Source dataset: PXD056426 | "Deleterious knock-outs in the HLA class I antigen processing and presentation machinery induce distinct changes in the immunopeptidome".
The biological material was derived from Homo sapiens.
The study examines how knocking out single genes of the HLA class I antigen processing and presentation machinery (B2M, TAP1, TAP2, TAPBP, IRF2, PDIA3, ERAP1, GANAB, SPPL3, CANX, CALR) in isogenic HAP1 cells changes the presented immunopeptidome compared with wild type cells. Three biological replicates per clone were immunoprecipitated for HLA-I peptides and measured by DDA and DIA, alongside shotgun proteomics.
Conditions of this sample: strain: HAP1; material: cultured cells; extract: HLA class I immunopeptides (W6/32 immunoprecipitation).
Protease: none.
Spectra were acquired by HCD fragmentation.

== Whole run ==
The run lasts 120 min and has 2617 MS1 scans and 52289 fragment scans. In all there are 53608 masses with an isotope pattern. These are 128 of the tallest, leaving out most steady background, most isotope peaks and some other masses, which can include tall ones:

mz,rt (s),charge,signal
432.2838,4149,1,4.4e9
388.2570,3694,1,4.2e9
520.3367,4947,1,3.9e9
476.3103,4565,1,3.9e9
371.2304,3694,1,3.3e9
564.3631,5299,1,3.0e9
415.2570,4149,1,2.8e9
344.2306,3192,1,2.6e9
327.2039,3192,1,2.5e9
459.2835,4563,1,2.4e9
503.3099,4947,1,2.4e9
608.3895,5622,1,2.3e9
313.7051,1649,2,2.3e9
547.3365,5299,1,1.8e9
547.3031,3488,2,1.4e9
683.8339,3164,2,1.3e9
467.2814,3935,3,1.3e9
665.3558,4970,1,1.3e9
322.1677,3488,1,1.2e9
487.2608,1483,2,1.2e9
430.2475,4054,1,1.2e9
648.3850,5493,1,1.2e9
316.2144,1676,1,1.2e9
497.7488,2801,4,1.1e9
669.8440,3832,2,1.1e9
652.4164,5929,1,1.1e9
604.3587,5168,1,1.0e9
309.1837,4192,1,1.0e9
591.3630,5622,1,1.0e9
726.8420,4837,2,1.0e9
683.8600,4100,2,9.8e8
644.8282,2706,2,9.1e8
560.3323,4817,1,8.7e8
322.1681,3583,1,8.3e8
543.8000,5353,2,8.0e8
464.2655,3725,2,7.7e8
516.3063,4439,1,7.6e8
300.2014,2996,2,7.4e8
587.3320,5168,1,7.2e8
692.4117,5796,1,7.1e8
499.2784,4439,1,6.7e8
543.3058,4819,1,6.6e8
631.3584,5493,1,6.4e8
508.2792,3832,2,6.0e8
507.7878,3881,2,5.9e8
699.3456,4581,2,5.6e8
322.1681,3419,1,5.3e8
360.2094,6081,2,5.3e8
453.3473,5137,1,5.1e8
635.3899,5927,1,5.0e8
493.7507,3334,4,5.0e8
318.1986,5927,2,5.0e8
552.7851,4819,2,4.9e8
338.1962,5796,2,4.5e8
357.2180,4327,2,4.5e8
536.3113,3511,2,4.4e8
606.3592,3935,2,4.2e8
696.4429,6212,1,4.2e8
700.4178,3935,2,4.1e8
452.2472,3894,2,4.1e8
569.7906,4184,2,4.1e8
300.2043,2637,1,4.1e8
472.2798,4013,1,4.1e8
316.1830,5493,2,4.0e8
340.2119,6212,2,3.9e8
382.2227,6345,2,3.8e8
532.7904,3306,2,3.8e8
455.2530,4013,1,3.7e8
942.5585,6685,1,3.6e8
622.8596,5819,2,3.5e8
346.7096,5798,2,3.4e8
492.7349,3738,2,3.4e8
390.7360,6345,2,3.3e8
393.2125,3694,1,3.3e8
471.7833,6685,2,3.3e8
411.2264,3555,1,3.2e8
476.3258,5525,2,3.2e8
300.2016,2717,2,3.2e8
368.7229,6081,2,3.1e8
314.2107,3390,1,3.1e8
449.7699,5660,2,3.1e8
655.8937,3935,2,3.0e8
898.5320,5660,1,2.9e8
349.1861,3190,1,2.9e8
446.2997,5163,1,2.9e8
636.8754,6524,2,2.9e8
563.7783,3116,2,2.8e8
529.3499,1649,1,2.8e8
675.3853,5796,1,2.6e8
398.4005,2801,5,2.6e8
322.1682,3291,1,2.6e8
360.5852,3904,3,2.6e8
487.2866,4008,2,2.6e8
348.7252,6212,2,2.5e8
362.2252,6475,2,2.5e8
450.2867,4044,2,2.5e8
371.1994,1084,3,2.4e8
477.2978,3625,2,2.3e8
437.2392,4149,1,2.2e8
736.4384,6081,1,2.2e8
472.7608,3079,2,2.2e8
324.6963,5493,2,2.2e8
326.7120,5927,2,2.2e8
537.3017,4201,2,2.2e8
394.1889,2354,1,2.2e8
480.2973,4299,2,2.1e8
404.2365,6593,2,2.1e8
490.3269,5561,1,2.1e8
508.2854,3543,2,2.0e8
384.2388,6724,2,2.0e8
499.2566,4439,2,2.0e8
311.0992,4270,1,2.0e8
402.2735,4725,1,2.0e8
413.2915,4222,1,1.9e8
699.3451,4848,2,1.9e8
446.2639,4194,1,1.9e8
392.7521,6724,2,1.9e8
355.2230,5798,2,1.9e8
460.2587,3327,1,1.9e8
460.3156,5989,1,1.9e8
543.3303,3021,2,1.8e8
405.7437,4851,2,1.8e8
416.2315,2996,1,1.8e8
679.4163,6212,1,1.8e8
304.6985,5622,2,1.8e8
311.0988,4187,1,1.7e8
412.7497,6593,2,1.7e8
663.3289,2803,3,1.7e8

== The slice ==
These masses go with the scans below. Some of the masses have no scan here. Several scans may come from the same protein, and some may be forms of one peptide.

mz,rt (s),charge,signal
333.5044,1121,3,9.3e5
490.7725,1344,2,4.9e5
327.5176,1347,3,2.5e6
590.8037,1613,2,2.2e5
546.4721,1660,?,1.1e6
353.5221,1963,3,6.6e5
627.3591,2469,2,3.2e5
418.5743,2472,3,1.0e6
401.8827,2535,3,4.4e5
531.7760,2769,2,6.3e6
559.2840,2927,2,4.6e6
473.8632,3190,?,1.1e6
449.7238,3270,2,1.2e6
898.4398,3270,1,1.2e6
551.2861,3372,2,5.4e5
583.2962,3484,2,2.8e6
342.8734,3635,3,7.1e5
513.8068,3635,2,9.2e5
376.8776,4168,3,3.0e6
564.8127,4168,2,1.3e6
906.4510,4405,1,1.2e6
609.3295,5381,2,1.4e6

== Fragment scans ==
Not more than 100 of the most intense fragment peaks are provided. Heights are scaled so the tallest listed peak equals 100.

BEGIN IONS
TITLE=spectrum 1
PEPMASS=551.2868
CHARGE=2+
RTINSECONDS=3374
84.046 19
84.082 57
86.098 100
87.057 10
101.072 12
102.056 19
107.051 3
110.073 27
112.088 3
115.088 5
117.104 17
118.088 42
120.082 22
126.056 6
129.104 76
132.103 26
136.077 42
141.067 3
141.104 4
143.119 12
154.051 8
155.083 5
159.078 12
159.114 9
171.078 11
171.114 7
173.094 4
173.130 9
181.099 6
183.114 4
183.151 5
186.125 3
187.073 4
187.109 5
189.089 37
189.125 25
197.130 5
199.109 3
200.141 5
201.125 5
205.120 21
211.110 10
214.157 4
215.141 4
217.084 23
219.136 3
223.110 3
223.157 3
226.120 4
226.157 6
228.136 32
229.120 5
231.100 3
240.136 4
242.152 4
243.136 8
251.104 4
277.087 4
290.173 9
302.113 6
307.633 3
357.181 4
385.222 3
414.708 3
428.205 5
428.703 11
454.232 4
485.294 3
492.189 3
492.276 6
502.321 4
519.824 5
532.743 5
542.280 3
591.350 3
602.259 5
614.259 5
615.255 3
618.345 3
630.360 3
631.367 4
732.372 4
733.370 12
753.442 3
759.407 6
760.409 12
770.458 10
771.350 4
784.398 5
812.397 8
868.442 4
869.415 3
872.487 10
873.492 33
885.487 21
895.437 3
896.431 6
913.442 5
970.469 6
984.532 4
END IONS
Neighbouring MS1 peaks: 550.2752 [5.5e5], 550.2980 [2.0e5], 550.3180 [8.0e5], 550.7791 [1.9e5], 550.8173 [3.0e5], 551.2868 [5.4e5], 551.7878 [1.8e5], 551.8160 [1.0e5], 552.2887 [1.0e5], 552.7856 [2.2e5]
Candidate: SEDNRPLTGL (99%)
Marked peaks:
- 132.103: y1
- 189.125: y2
- 290.173: y3
- 770.458: y7
- 885.487: y8
- 217.084: b2
- 602.259: b5
- 812.397: b7
- 913.442: b8
- 970.469: b9
- 171.114: y2-H2O
- 895.437: b8-H2O
- 189.089: a2
- 784.398: a7
- 542.280: parent-H2O^2+
- 84.046: imm. E-H2O
- 86.098: imm. L/I
- 87.057: imm. N
- 102.056: imm. E
- 112.088: imm. R-NH3

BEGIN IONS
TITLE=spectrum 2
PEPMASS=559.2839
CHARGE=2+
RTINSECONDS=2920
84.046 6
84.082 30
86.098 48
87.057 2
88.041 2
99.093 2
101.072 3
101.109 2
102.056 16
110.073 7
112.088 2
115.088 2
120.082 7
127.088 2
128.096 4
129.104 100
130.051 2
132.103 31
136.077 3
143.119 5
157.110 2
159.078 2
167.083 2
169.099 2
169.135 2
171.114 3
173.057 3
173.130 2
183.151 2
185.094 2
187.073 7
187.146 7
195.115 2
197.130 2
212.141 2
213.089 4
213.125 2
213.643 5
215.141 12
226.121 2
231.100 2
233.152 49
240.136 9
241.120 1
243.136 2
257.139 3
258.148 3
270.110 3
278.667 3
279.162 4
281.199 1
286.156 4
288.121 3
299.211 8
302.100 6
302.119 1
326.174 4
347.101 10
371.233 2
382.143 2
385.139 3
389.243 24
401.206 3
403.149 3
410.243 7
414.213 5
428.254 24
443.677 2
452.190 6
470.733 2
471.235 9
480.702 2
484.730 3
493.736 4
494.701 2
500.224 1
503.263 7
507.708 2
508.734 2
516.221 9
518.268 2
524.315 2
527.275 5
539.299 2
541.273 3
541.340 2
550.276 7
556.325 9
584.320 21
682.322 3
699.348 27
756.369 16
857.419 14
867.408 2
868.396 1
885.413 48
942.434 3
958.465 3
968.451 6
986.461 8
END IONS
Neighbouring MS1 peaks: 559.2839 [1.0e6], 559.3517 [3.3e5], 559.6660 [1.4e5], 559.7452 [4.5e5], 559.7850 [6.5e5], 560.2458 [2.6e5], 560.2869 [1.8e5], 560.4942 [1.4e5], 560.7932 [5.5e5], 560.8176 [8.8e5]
Candidate: REQGIDGETL (99%)
Marked peaks:
- 132.103: y1
- 233.152: y2
- 286.156: b2
- 414.213: b3
- 471.235: b4
- 584.320: b5
- 699.348: b6
- 756.369: b7
- 885.413: b8
- 986.461: b9
- 493.736: b9^2+
- 215.141: y2-H2O
- 401.206: y4-H2O
- 682.322: b6-NH3
- 867.408: b8-H2O
- 968.451: b9-H2O
- 484.730: b9-H2O^2+
- 556.325: a5
- 857.419: a8
- 958.465: a9
- 550.276: parent-H2O^2+
- 143.119: GI-CO internal
- 159.078: GE-CO internal
- 171.114: GI internal
- 173.057: DG internal
- 187.073: GE internal
- 213.089: ET-H2O internal
- 231.100: ET internal
- 270.110: GET-H2O internal
- 288.121: GET internal
- 302.100: DGE internal
- 403.149: DGET internal
- 84.046: imm. E-H2O
- 86.098: imm. L/I
- 88.041: imm. D
- 101.072: imm. Q
- 102.056: imm. E
- 112.088: imm. R-NH3
- 868.396: b8-H2O iso1

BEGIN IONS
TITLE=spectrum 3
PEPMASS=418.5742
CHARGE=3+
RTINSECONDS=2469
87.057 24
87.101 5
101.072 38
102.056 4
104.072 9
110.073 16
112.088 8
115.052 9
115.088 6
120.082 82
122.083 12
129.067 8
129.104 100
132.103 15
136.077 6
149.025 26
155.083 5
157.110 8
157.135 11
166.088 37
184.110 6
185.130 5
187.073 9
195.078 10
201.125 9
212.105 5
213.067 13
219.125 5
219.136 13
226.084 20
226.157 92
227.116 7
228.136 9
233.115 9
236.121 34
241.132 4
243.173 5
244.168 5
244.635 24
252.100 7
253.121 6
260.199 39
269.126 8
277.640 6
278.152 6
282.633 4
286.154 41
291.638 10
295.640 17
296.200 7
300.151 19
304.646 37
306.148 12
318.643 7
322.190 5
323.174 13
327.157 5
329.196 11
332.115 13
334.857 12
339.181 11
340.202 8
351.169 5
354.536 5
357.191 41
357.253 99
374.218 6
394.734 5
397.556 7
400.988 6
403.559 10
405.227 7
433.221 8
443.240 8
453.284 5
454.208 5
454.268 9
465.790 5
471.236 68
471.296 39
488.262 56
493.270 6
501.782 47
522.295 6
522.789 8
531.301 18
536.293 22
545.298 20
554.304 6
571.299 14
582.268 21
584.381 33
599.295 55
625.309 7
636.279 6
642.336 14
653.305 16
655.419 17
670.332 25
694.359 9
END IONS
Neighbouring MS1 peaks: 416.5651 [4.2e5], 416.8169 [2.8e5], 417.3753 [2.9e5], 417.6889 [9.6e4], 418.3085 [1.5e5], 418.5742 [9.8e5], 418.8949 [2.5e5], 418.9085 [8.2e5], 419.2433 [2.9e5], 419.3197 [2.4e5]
Candidate: REANQAINPKL (99%)
Marked peaks:
- 132.103: y1
- 260.199: y2
- 357.253: y3
- 471.296: y4
- 584.381: y5
- 655.419: y6
- 286.154: b2
- 357.191: b3
- 471.236: b4
- 236.121: b4^2+
- 599.295: b5
- 300.151: b5^2+
- 670.332: b6
- 243.173: y2-NH3
- 453.284: y4-H2O
- 454.268: y4-NH3
- 269.126: b2-NH3
- 339.181: b3-H2O
- 454.208: b4-NH3
- 227.116: b4-H2O^2+
- 582.268: b5-NH3
- 291.638: b5-NH3^2+
- 653.305: b6-NH3
- 327.157: b6-NH3^2+
- 329.196: a3
- 443.240: a4
- 571.299: a5
- 642.336: a6
- 340.202: NPK internal
- 87.057: imm. N
- 101.072: imm. Q
- 102.056: imm. E
- 112.088: imm. R-NH3

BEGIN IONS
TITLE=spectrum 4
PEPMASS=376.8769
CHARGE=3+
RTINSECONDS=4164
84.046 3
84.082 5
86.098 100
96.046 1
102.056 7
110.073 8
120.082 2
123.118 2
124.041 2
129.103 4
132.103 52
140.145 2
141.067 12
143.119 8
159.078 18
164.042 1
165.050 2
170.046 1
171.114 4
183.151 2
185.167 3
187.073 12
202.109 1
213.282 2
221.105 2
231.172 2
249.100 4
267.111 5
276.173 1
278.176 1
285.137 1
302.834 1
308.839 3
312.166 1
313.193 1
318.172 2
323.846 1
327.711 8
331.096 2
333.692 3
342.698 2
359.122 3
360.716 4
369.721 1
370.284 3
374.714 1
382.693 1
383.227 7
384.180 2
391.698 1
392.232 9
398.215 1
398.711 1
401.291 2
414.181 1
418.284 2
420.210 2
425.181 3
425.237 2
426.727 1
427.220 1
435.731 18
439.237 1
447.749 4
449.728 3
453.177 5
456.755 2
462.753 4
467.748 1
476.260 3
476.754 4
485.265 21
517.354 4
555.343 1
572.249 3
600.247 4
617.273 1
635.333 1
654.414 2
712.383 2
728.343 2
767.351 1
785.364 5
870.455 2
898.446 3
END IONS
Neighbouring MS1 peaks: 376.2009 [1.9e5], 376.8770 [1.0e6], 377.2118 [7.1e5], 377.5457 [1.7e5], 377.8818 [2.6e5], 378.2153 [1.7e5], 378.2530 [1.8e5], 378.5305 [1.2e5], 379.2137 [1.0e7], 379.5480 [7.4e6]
Candidate: GEEHFKGLVL (99%)
Marked peaks:
- 132.103: y1
- 231.172: y2
- 187.073: b2
- 453.177: b4
- 600.247: b5
- 728.343: b6
- 785.364: b7
- 898.446: b8
- 449.728: b8^2+
- 767.351: b7-H2O
- 384.180: b7-H2O^2+
- 159.078: a2
- 425.181: a4
- 572.249: a5
- 870.455: a8
- 143.119: GL-CO internal
- 171.114: GL internal
- 249.100: EH-H2O internal
- 267.111: EH internal
- 276.173: FK internal
- 285.137: HF internal
- 414.181: EHF internal
- 84.046: imm. E-H2O
- 84.082: imm. K-NH3
- 86.098: imm. L/I
- 102.056: imm. E
- 110.073: imm. H
- 120.082: imm. F

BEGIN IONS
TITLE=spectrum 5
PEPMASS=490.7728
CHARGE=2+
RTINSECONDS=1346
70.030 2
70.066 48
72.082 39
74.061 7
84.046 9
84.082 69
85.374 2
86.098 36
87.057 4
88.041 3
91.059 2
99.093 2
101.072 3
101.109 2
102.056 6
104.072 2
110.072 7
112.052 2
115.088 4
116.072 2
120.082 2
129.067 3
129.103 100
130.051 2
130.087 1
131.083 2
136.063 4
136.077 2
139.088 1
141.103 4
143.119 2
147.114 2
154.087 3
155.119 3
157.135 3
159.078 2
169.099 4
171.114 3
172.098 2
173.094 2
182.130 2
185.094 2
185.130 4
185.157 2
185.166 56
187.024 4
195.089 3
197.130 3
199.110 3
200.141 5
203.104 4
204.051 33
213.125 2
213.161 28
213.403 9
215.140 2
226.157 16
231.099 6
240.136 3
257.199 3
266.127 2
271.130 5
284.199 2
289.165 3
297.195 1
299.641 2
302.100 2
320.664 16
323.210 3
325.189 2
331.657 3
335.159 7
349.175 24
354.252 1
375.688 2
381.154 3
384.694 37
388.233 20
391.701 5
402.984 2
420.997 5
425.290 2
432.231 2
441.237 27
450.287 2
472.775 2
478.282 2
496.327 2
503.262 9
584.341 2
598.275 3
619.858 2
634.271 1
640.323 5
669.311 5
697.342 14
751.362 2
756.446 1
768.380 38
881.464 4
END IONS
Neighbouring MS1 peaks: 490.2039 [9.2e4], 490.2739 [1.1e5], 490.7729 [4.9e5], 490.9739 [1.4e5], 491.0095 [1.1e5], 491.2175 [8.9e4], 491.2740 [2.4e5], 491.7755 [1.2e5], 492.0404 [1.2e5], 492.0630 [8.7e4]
Candidate: VLAGHDNRV (99%)
Marked peaks:
- 388.233: y3
- 503.262: y4
- 640.323: y5
- 320.664: y5^2+
- 697.342: y6
- 349.175: y6^2+
- 768.380: y7
- 384.694: y7^2+
- 881.464: y8
- 441.237: y8^2+
- 213.161: b2
- 284.199: b3
- 478.282: b5
- 432.231: b8^2+
- 375.688: y7-H2O^2+
- 323.210: b4-H2O
- 185.166: a2
- 450.287: a5
- 101.072: AG-CO internal
- 129.067: AG internal
- 157.135: LA-CO internal
- 185.130: LA internal
- 195.089: GH internal
- 266.127: AGH internal
- 381.154: AGHD internal
- 72.082: imm. V
- 86.098: imm. L/I
- 87.057: imm. N
- 88.041: imm. D
- 110.072: imm. H

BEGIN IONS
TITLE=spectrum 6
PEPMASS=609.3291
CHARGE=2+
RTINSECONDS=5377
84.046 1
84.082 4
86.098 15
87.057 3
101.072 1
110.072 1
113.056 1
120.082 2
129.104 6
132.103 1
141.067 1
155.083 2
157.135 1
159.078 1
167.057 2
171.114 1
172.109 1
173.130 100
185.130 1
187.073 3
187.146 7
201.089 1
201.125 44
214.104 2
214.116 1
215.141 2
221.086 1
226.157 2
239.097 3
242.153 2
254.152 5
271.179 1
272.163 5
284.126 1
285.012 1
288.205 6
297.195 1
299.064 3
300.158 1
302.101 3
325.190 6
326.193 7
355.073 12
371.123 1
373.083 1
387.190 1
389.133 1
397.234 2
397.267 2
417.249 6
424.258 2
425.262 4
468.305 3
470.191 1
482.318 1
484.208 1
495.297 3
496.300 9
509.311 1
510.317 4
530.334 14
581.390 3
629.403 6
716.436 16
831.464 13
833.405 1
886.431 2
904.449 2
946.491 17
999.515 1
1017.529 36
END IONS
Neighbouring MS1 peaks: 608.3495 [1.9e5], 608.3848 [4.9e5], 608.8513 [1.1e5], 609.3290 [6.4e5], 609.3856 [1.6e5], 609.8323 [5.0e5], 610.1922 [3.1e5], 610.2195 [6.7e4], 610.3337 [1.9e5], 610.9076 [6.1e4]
Candidate: SLADDSVLERL (99%)
Marked peaks:
- 132.103: y1
- 288.205: y2
- 417.249: y3
- 530.334: y4
- 629.403: y5
- 716.436: y6
- 831.464: y7
- 946.491: y8
- 1017.529: y9
- 201.125: b2
- 272.163: b3
- 387.190: b4
- 271.179: y2-NH3
- 999.515: y9-H2O
- 254.152: b3-H2O
- 484.208: b5-H2O
- 173.130: a2
- 157.135: LA-CO internal
- 159.078: AD-CO internal
- 185.130: LA internal
- 187.073: AD internal
- 300.158: LAD internal
- 302.101: ADD internal
- 389.133: ADDS internal
- 84.046: imm. E-H2O
- 86.098: imm. L/I

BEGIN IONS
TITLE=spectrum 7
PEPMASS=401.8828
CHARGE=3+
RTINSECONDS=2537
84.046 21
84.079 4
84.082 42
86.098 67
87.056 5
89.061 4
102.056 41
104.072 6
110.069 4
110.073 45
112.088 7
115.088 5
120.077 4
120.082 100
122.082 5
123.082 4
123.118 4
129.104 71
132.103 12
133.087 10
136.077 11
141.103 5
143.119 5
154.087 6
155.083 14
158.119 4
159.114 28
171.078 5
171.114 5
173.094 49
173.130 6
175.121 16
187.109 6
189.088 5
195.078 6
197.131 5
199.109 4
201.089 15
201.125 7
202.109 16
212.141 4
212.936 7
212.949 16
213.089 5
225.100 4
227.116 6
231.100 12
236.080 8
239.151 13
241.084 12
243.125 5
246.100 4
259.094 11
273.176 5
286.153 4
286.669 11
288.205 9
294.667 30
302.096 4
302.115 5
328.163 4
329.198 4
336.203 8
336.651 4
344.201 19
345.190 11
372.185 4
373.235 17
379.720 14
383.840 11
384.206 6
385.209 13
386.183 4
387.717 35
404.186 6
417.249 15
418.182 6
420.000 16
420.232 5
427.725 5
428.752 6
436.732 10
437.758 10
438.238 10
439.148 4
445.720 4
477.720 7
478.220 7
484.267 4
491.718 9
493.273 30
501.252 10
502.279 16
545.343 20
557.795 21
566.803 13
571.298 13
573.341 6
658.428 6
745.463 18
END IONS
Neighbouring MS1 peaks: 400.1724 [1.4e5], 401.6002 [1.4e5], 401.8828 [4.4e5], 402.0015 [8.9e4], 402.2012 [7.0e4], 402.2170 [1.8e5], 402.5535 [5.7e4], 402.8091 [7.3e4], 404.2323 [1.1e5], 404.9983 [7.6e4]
Candidate: AEEESLKERL (99%)
Marked peaks:
- 132.103: y1
- 288.205: y2
- 417.249: y3
- 545.343: y4
- 273.176: y4^2+
- 658.428: y5
- 745.463: y6
- 373.235: y6^2+
- 437.758: y7^2+
- 502.279: y8^2+
- 566.803: y9^2+
- 201.089: b2
- 428.752: y7-H2O^2+
- 493.273: y8-H2O^2+
- 557.795: y9-H2O^2+
- 173.094: a2
- 84.046: imm. E-H2O
- 84.082: imm. K-NH3
- 86.098: imm. L/I
- 102.056: imm. E
- 112.088: imm. R-NH3

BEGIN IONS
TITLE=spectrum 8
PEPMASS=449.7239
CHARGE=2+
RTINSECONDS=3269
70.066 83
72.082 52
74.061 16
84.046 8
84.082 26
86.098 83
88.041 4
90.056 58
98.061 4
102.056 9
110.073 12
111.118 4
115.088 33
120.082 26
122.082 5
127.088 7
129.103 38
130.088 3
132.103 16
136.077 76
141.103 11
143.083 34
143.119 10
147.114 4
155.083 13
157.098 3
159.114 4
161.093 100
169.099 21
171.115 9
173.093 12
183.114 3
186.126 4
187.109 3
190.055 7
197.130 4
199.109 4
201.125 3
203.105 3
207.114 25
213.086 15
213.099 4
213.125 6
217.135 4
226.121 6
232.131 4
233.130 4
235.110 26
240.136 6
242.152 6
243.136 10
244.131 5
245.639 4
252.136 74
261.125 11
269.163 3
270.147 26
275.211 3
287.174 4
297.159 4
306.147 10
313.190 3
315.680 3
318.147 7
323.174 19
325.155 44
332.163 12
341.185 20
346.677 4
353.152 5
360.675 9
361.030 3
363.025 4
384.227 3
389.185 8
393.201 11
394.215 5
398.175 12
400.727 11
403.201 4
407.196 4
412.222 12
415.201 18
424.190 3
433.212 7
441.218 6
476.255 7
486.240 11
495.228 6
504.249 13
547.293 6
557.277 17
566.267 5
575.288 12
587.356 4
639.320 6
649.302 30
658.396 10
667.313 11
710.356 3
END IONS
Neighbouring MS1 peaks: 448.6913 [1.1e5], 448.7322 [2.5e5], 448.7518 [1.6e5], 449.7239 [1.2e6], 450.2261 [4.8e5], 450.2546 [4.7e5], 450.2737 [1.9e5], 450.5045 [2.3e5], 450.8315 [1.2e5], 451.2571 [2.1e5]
Candidate: YAYPATAAA (99%)
Marked peaks:
- 90.056: y1
- 161.093: y2
- 232.131: y3
- 235.110: b2
- 398.175: b3
- 495.228: b4
- 566.267: b5
- 667.313: b6
- 143.083: y2-H2O
- 649.302: b6-H2O
- 207.114: a2
- 639.320: a6
- 226.121: ATA-H2O internal
- 244.131: ATA internal
- 252.136: PAT-H2O internal
- 270.147: PAT internal
- 332.163: AYP internal
- 341.185: PATA internal
- 403.201: AYPA internal
- 412.222: PATAA internal
- 433.212: YPAT internal
- 70.066: imm. P
- 74.061: imm. T
- 136.077: imm. Y

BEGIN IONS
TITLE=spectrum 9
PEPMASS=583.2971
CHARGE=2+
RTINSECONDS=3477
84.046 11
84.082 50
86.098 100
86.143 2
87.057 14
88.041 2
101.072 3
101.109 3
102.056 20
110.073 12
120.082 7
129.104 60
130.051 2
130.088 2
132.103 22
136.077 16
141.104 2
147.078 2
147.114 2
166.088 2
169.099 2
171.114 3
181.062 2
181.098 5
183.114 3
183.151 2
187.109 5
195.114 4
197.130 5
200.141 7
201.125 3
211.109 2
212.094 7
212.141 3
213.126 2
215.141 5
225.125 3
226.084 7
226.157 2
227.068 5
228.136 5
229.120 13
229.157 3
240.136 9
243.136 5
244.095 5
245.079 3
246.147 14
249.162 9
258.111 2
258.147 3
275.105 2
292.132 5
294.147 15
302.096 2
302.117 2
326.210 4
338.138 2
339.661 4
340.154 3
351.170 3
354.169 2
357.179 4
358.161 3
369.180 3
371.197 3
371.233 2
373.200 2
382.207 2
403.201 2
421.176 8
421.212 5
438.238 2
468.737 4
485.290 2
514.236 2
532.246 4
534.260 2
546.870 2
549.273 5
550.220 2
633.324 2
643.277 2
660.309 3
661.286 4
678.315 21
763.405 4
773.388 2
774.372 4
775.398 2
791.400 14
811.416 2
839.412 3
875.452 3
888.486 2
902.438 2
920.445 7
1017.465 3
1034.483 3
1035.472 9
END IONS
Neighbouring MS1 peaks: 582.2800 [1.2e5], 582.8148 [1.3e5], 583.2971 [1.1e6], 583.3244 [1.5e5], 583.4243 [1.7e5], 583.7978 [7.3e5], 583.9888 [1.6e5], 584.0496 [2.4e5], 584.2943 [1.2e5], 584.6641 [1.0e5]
Candidate: KEYQEIENL (99%)
Marked peaks:
- 132.103: y1
- 246.147: y2
- 258.147: b2
- 421.212: b3
- 549.273: b4
- 678.315: b5
- 339.661: b5^2+
- 791.400: b6
- 920.445: b7
- 1034.483: b8
- 228.136: y2-H2O
- 229.120: y2-NH3
- 357.179: y3-H2O
- 358.161: y3-NH3
- 240.136: b2-H2O
- 403.201: b3-H2O
- 532.246: b4-NH3
- 660.309: b5-H2O
- 661.286: b5-NH3
- 773.388: b6-H2O
- 774.372: b6-NH3
- 902.438: b7-H2O
- 1017.465: b8-NH3
- 101.109: a1
- 763.405: a6
- 371.197: QEI internal
- 421.176: EYQ internal
- 534.260: YQEI internal
- 550.220: EYQE internal
- 84.046: imm. E-H2O
- 84.082: imm. K-NH3
- 86.098: imm. L/I
- 87.057: imm. N
- 101.072: imm. Q
- 102.056: imm. E
- 136.077: imm. Y

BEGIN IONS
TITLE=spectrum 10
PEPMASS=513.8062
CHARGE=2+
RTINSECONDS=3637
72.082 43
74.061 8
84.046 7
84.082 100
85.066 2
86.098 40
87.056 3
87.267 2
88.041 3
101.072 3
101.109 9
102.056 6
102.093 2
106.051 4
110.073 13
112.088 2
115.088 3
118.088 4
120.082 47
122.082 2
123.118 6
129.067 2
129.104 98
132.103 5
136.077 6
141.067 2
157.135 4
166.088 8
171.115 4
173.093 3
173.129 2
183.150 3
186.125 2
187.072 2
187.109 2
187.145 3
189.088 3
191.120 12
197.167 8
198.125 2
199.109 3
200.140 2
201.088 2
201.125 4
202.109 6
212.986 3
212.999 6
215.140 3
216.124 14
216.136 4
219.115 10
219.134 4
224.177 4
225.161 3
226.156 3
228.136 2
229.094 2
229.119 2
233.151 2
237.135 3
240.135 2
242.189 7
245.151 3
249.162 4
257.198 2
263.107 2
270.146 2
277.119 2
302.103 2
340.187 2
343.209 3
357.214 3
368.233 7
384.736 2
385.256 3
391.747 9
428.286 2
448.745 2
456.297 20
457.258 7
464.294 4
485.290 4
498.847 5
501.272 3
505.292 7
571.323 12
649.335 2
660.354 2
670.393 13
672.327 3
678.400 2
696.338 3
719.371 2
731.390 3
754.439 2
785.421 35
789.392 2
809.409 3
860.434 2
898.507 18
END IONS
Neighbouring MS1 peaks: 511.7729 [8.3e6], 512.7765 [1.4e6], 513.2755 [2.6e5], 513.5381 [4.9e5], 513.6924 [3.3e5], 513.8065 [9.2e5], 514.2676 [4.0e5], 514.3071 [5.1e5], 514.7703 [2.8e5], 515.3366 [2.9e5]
Candidate: KLDVDAPRL (99%)
Marked peaks:
- 132.103: y1
- 385.256: y3
- 670.393: y6
- 785.421: y7
- 898.507: y8
- 242.189: b2
- 357.214: b3
- 368.233: y3-NH3
- 224.177: b2-H2O
- 225.161: b2-NH3
- 340.187: b3-NH3
- 101.109: a1
- 505.292: parent-NH3^2+
- 72.082: imm. V
- 84.082: imm. K-NH3
- 86.098: imm. L/I
- 88.041: imm. D
- 112.088: imm. R-NH3

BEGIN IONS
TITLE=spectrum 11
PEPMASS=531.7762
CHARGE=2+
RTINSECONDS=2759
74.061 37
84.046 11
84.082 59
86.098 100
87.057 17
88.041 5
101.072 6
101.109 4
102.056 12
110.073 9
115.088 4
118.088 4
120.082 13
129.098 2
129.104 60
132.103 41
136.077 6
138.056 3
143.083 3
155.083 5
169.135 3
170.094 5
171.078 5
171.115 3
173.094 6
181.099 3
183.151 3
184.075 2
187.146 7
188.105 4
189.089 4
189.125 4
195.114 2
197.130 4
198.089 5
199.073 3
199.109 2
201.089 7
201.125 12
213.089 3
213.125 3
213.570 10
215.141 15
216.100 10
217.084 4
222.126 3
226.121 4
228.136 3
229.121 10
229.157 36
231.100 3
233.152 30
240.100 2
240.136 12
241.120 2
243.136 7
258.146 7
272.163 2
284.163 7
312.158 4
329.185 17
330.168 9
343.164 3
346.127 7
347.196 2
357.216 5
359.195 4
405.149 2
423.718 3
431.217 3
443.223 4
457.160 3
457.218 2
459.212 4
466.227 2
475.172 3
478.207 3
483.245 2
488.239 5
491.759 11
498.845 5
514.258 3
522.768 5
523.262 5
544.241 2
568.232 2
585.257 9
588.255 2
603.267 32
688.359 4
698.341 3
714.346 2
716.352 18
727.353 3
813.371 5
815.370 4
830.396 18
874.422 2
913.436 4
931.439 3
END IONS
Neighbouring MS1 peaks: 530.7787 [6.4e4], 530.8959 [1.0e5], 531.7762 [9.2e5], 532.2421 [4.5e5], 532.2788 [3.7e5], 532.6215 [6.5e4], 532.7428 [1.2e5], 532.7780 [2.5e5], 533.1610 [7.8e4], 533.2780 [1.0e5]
Candidate: KETEDINTL (99%)
Marked peaks:
- 132.103: y1
- 233.152: y2
- 347.196: y3
- 258.146: b2
- 359.195: b3
- 488.239: b4
- 603.267: b5
- 716.352: b6
- 830.396: b7
- 931.439: b8
- 466.227: b8^2+
- 215.141: y2-H2O
- 329.185: y3-H2O
- 330.168: y3-NH3
- 240.136: b2-H2O
- 241.120: b2-NH3
- 585.257: b5-H2O
- 698.341: b6-H2O
- 813.371: b7-NH3
- 913.436: b8-H2O
- 457.218: b8-H2O^2+
- 101.109: a1
- 688.359: a6
- 522.768: parent-H2O^2+
- 523.262: parent-NH3^2+
- 343.164: DIN internal
- 346.127: TED internal
- 459.212: TEDI internal
- 475.172: ETED internal
- 74.061: imm. T
- 84.046: imm. E-H2O
- 84.082: imm. K-NH3
- 86.098: imm. L/I
- 87.057: imm. N
- 88.041: imm. D
- 102.056: imm. E

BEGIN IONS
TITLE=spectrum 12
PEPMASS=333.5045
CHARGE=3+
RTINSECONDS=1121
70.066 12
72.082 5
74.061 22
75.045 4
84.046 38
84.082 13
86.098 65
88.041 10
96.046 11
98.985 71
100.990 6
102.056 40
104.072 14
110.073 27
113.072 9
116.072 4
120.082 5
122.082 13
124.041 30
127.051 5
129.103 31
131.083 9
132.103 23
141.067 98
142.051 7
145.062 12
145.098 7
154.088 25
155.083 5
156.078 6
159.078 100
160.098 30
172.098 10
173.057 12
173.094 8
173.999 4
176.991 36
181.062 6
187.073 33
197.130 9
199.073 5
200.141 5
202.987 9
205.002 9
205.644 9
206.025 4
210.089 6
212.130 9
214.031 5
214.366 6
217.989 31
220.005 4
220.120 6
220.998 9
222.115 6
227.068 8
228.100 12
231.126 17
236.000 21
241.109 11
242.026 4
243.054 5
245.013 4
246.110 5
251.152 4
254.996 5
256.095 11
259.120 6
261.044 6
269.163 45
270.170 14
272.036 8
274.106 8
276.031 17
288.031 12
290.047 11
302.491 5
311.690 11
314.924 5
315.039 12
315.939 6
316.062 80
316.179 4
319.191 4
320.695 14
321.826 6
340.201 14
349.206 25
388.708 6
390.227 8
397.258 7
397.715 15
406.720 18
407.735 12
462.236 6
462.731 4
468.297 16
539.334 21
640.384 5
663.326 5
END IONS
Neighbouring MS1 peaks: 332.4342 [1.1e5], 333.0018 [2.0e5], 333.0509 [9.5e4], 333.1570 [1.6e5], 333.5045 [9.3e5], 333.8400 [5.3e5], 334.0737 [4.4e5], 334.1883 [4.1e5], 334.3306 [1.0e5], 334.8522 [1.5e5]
Candidate: GEDGTAAKHL (99%)
Marked peaks:
- 132.103: y1
- 269.163: y2
- 397.258: y3
- 468.297: y4
- 539.334: y5
- 270.170: y5^2+
- 640.384: y6
- 320.695: y6^2+
- 349.206: y7^2+
- 406.720: y8^2+
- 187.073: b2
- 251.152: y2-H2O
- 311.690: y6-H2O^2+
- 340.201: y7-H2O^2+
- 397.715: y8-H2O^2+
- 462.236: y9-H2O^2+
- 462.731: y9-NH3^2+
- 159.078: a2
- 274.106: a3
- 74.061: imm. T
- 84.046: imm. E-H2O
- 84.082: imm. K-NH3
- 86.098: imm. L/I
- 88.041: imm. D
- 102.056: imm. E
- 110.073: imm. H

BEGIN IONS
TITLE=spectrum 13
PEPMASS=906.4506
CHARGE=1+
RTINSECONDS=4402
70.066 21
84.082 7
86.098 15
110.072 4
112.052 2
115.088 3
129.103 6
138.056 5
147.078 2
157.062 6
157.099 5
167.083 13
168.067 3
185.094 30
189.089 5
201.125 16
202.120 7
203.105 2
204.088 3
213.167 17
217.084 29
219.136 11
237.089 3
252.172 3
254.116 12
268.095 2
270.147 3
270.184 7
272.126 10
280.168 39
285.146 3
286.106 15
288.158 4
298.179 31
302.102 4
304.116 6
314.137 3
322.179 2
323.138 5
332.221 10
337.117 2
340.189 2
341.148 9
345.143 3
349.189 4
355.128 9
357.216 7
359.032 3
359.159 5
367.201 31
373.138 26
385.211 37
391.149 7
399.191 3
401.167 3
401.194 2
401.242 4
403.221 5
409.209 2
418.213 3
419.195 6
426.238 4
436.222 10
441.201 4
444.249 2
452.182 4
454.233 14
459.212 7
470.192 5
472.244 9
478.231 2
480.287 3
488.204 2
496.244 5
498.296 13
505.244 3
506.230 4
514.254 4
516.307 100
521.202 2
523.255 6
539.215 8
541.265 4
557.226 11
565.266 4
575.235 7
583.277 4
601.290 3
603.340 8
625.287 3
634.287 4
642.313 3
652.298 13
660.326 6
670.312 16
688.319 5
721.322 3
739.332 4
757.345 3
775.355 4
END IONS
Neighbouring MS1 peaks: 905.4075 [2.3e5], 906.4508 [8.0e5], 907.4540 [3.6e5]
Candidate: SESSPSLSL (80%); SSESPSIIS (20%)
Different peptides fit this precursor.
Marked peaks under the best match:
- 219.136: y2
- 332.221: y3
- 516.307: y5
- 603.340: y6
- 217.084: b2
- 304.116: b3
- 391.149: b4
- 488.204: b5
- 575.235: b6
- 688.319: b7
- 775.355: b8
- 201.125: y2-H2O
- 401.242: y4-H2O
- 498.296: y5-H2O
- 373.138: b4-H2O
- 470.192: b5-H2O
- 557.226: b6-H2O
- 670.312: b7-H2O
- 757.345: b8-H2O
- 189.089: a2
- 660.326: a7
- 254.116: SSP-H2O internal
- 270.147: SLS-H2O internal
- 272.126: SSP internal
- 280.168: PSL-H2O internal
- 288.158: SLS internal
- 298.179: PSL internal
- 359.159: SSPS internal
- 385.211: SPSL internal
- 401.167: ESSP internal
- 70.066: imm. P
- 86.098: imm. L/I

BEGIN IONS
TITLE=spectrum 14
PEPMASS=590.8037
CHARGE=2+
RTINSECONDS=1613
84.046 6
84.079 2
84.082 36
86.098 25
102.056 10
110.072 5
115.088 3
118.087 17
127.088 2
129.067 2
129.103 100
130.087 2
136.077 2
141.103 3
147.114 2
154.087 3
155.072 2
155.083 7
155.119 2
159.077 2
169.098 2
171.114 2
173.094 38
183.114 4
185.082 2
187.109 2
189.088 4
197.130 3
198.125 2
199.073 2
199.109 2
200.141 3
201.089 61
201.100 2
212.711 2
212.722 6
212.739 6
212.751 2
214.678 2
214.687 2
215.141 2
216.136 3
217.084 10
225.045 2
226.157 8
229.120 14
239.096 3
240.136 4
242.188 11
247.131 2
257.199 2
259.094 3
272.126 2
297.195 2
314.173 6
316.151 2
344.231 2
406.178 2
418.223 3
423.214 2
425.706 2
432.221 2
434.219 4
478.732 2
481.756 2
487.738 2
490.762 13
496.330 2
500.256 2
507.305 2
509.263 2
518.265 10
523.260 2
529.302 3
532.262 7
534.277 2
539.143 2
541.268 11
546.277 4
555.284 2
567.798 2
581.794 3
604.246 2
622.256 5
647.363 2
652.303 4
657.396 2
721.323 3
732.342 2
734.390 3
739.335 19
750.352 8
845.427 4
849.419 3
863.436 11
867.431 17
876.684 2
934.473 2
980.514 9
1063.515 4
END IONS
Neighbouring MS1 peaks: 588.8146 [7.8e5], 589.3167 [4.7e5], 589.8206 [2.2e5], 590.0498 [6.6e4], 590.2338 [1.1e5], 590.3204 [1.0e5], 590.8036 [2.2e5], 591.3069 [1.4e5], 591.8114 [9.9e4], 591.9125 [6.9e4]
Candidate: AELKSKSCSEV (90%)
Marked peaks:
- 118.087: y1
- 247.131: y2
- 652.303: y6
- 739.335: y7
- 867.431: y8
- 434.219: y8^2+
- 980.514: y9
- 490.762: y9^2+
- 555.284: y10^2+
- 201.089: b2
- 314.173: b3
- 529.302: b5
- 657.396: b6
- 934.473: b9
- 1063.515: b10
- 532.262: b10^2+
- 229.120: y2-H2O
- 316.151: y3-H2O
- 721.323: y7-H2O
- 849.419: y8-H2O
- 425.706: y8-NH3^2+
- 481.756: y9-H2O^2+
- 546.277: y10-H2O^2+
- 523.260: b10-H2O^2+
- 173.094: a2
- 581.794: parent-H2O^2+
- 189.088: SE-CO internal
- 198.125: KS-H2O internal
- 199.073: SE-H2O internal
- 216.136: KS internal
- 217.084: SE internal
- 242.188: LK internal
- 344.231: KSK internal
- 406.178: SKSC internal
- 84.046: imm. E-H2O
- 84.082: imm. K-NH3
- 86.098: imm. L/I
- 102.056: imm. E

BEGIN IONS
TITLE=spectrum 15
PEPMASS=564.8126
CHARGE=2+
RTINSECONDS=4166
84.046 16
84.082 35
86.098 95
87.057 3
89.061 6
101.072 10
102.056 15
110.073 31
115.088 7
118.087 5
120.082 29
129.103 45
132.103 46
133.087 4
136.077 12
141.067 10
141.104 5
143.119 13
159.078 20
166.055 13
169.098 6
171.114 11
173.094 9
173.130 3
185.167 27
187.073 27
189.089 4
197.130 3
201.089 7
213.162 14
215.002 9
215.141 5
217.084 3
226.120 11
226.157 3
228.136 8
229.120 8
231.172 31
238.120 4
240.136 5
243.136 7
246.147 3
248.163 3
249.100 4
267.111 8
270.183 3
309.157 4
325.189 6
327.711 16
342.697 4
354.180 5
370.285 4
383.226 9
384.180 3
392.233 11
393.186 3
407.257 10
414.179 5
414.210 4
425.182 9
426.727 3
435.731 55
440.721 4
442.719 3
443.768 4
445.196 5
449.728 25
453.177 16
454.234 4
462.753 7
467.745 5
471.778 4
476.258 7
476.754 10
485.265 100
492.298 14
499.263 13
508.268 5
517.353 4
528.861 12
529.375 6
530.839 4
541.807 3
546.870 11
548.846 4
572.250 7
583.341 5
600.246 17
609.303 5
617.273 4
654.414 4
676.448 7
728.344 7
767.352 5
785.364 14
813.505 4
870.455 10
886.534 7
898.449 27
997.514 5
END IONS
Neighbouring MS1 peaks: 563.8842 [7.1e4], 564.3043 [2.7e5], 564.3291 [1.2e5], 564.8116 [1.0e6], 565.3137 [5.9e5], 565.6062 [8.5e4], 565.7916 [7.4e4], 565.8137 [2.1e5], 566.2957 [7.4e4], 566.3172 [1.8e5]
Same neutral mass as scan 4, in a different charge state and at about the same time. Shared peaks include scan 4's b4, b5, b6, b7, b8, b8^2+, y1 and y2.
Candidate: GEEHFKGLVL (99%)
Marked peaks:
- 132.103: y1
- 231.172: y2
- 529.375: y5
- 676.448: y6
- 813.505: y7
- 407.257: y7^2+
- 471.778: y8^2+
- 187.073: b2
- 453.177: b4
- 600.246: b5
- 728.344: b6
- 785.364: b7
- 393.186: b7^2+
- 898.449: b8
- 449.728: b8^2+
- 997.514: b9
- 499.263: b9^2+
- 213.162: y2-H2O
- 767.352: b7-H2O
- 384.180: b7-H2O^2+
- 440.721: b8-H2O^2+
- 159.078: a2
- 425.182: a4
- 572.250: a5
- 870.455: a8
- 270.183: GLV internal
- 414.179: EHF internal
- 84.046: imm. E-H2O
- 84.082: imm. K-NH3
- 86.098: imm. L/I
- 102.056: imm. E
- 110.073: imm. H
- 120.082: imm. F

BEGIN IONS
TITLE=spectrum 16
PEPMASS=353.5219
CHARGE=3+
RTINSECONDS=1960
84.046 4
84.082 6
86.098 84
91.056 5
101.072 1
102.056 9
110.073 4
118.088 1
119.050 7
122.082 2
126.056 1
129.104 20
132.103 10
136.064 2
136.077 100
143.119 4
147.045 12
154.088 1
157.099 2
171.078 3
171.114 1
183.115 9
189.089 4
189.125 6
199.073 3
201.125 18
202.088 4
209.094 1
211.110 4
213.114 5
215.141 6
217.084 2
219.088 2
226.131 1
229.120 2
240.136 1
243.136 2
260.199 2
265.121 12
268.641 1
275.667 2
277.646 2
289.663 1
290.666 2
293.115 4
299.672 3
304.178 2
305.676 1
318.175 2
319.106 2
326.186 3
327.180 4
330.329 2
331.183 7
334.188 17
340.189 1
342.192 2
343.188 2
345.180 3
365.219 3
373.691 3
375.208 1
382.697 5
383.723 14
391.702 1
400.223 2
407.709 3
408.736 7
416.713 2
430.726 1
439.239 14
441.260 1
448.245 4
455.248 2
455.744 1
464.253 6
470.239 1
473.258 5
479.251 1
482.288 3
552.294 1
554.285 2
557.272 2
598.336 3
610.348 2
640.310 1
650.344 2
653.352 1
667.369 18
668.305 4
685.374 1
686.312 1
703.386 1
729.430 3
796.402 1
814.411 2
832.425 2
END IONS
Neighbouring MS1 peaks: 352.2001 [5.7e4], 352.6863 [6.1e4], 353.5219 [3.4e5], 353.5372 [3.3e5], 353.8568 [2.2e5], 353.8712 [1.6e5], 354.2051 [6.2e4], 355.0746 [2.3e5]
Candidate: YEVGQRHGL (99%)
Marked peaks:
- 132.103: y1
- 189.125: y2
- 326.186: y3
- 482.288: y4
- 610.348: y5
- 305.676: y5^2+
- 667.369: y6
- 334.188: y6^2+
- 383.723: y7^2+
- 448.245: y8^2+
- 293.115: b2
- 171.114: y2-H2O
- 650.344: y6-NH3
- 375.208: y7-NH3^2+
- 439.239: y8-H2O^2+
- 265.121: a2
- 129.104: VG-CO internal
- 157.099: VG internal
- 201.125: EV-CO internal
- 211.110: EV-H2O internal
- 229.120: EV internal
- 342.192: GQR internal
- 441.260: VGQR internal
- 479.251: GQRH internal
- 84.046: imm. E-H2O
- 86.098: imm. L/I
- 101.072: imm. Q
- 102.056: imm. E
- 110.073: imm. H
- 136.077: imm. Y

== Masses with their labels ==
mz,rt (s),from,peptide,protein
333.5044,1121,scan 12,GEDGTAAKHL,MDN1
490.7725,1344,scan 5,VLAGHDNRV,GNB2 (or a close relative)
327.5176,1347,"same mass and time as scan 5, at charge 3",VLAGHDNRV,GNB2 (or a close relative)
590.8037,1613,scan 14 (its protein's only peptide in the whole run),AELKSKSCSEV,GPC4 (rests on one peptide)
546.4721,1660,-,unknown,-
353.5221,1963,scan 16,YEVGQRHGL,VARS1
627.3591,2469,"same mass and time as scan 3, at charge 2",REANQAINPKL,DDX5
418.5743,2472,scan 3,REANQAINPKL,DDX5
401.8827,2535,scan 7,AEEESLKERL,PRC1
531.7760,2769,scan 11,KETEDINTL,GTF2IRD1
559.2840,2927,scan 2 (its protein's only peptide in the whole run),REQGIDGETL,SAMD11 (rests on one peptide)
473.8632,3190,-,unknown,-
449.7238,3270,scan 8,YAYPATAAA,DDX5
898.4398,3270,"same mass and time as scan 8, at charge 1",YAYPATAAA,DDX5
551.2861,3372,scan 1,SEDNRPLTGL,ENAH
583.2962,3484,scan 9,KEYQEIENL,ASDURF
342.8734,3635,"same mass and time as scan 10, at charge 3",KLDVDAPRL,SEC14L1
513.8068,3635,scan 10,KLDVDAPRL,SEC14L1
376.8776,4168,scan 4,GEEHFKGLVL,"ALB of Bos taurus, a contaminant"
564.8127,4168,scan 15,GEEHFKGLVL,"ALB of Bos taurus, a contaminant"
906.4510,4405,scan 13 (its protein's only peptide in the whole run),SESSPSLSL (uncertain),"ASH1L, if the peptide is right (rests on one peptide)"
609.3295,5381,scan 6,SLADDSVLERL,MDN1

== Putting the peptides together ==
- Scans 3 and 8: 2 peptides of Probable ATP-dependent RNA helicase DDX5 (DDX5, P17844). These scans cover residues 461-471 and 593-601 of its 614 residues.
- Scans 6 and 12: 2 peptides of Midasin (MDN1, Q9NU22). These scans cover residues 1471-1481 and 4589-4598 of its 5596 residues.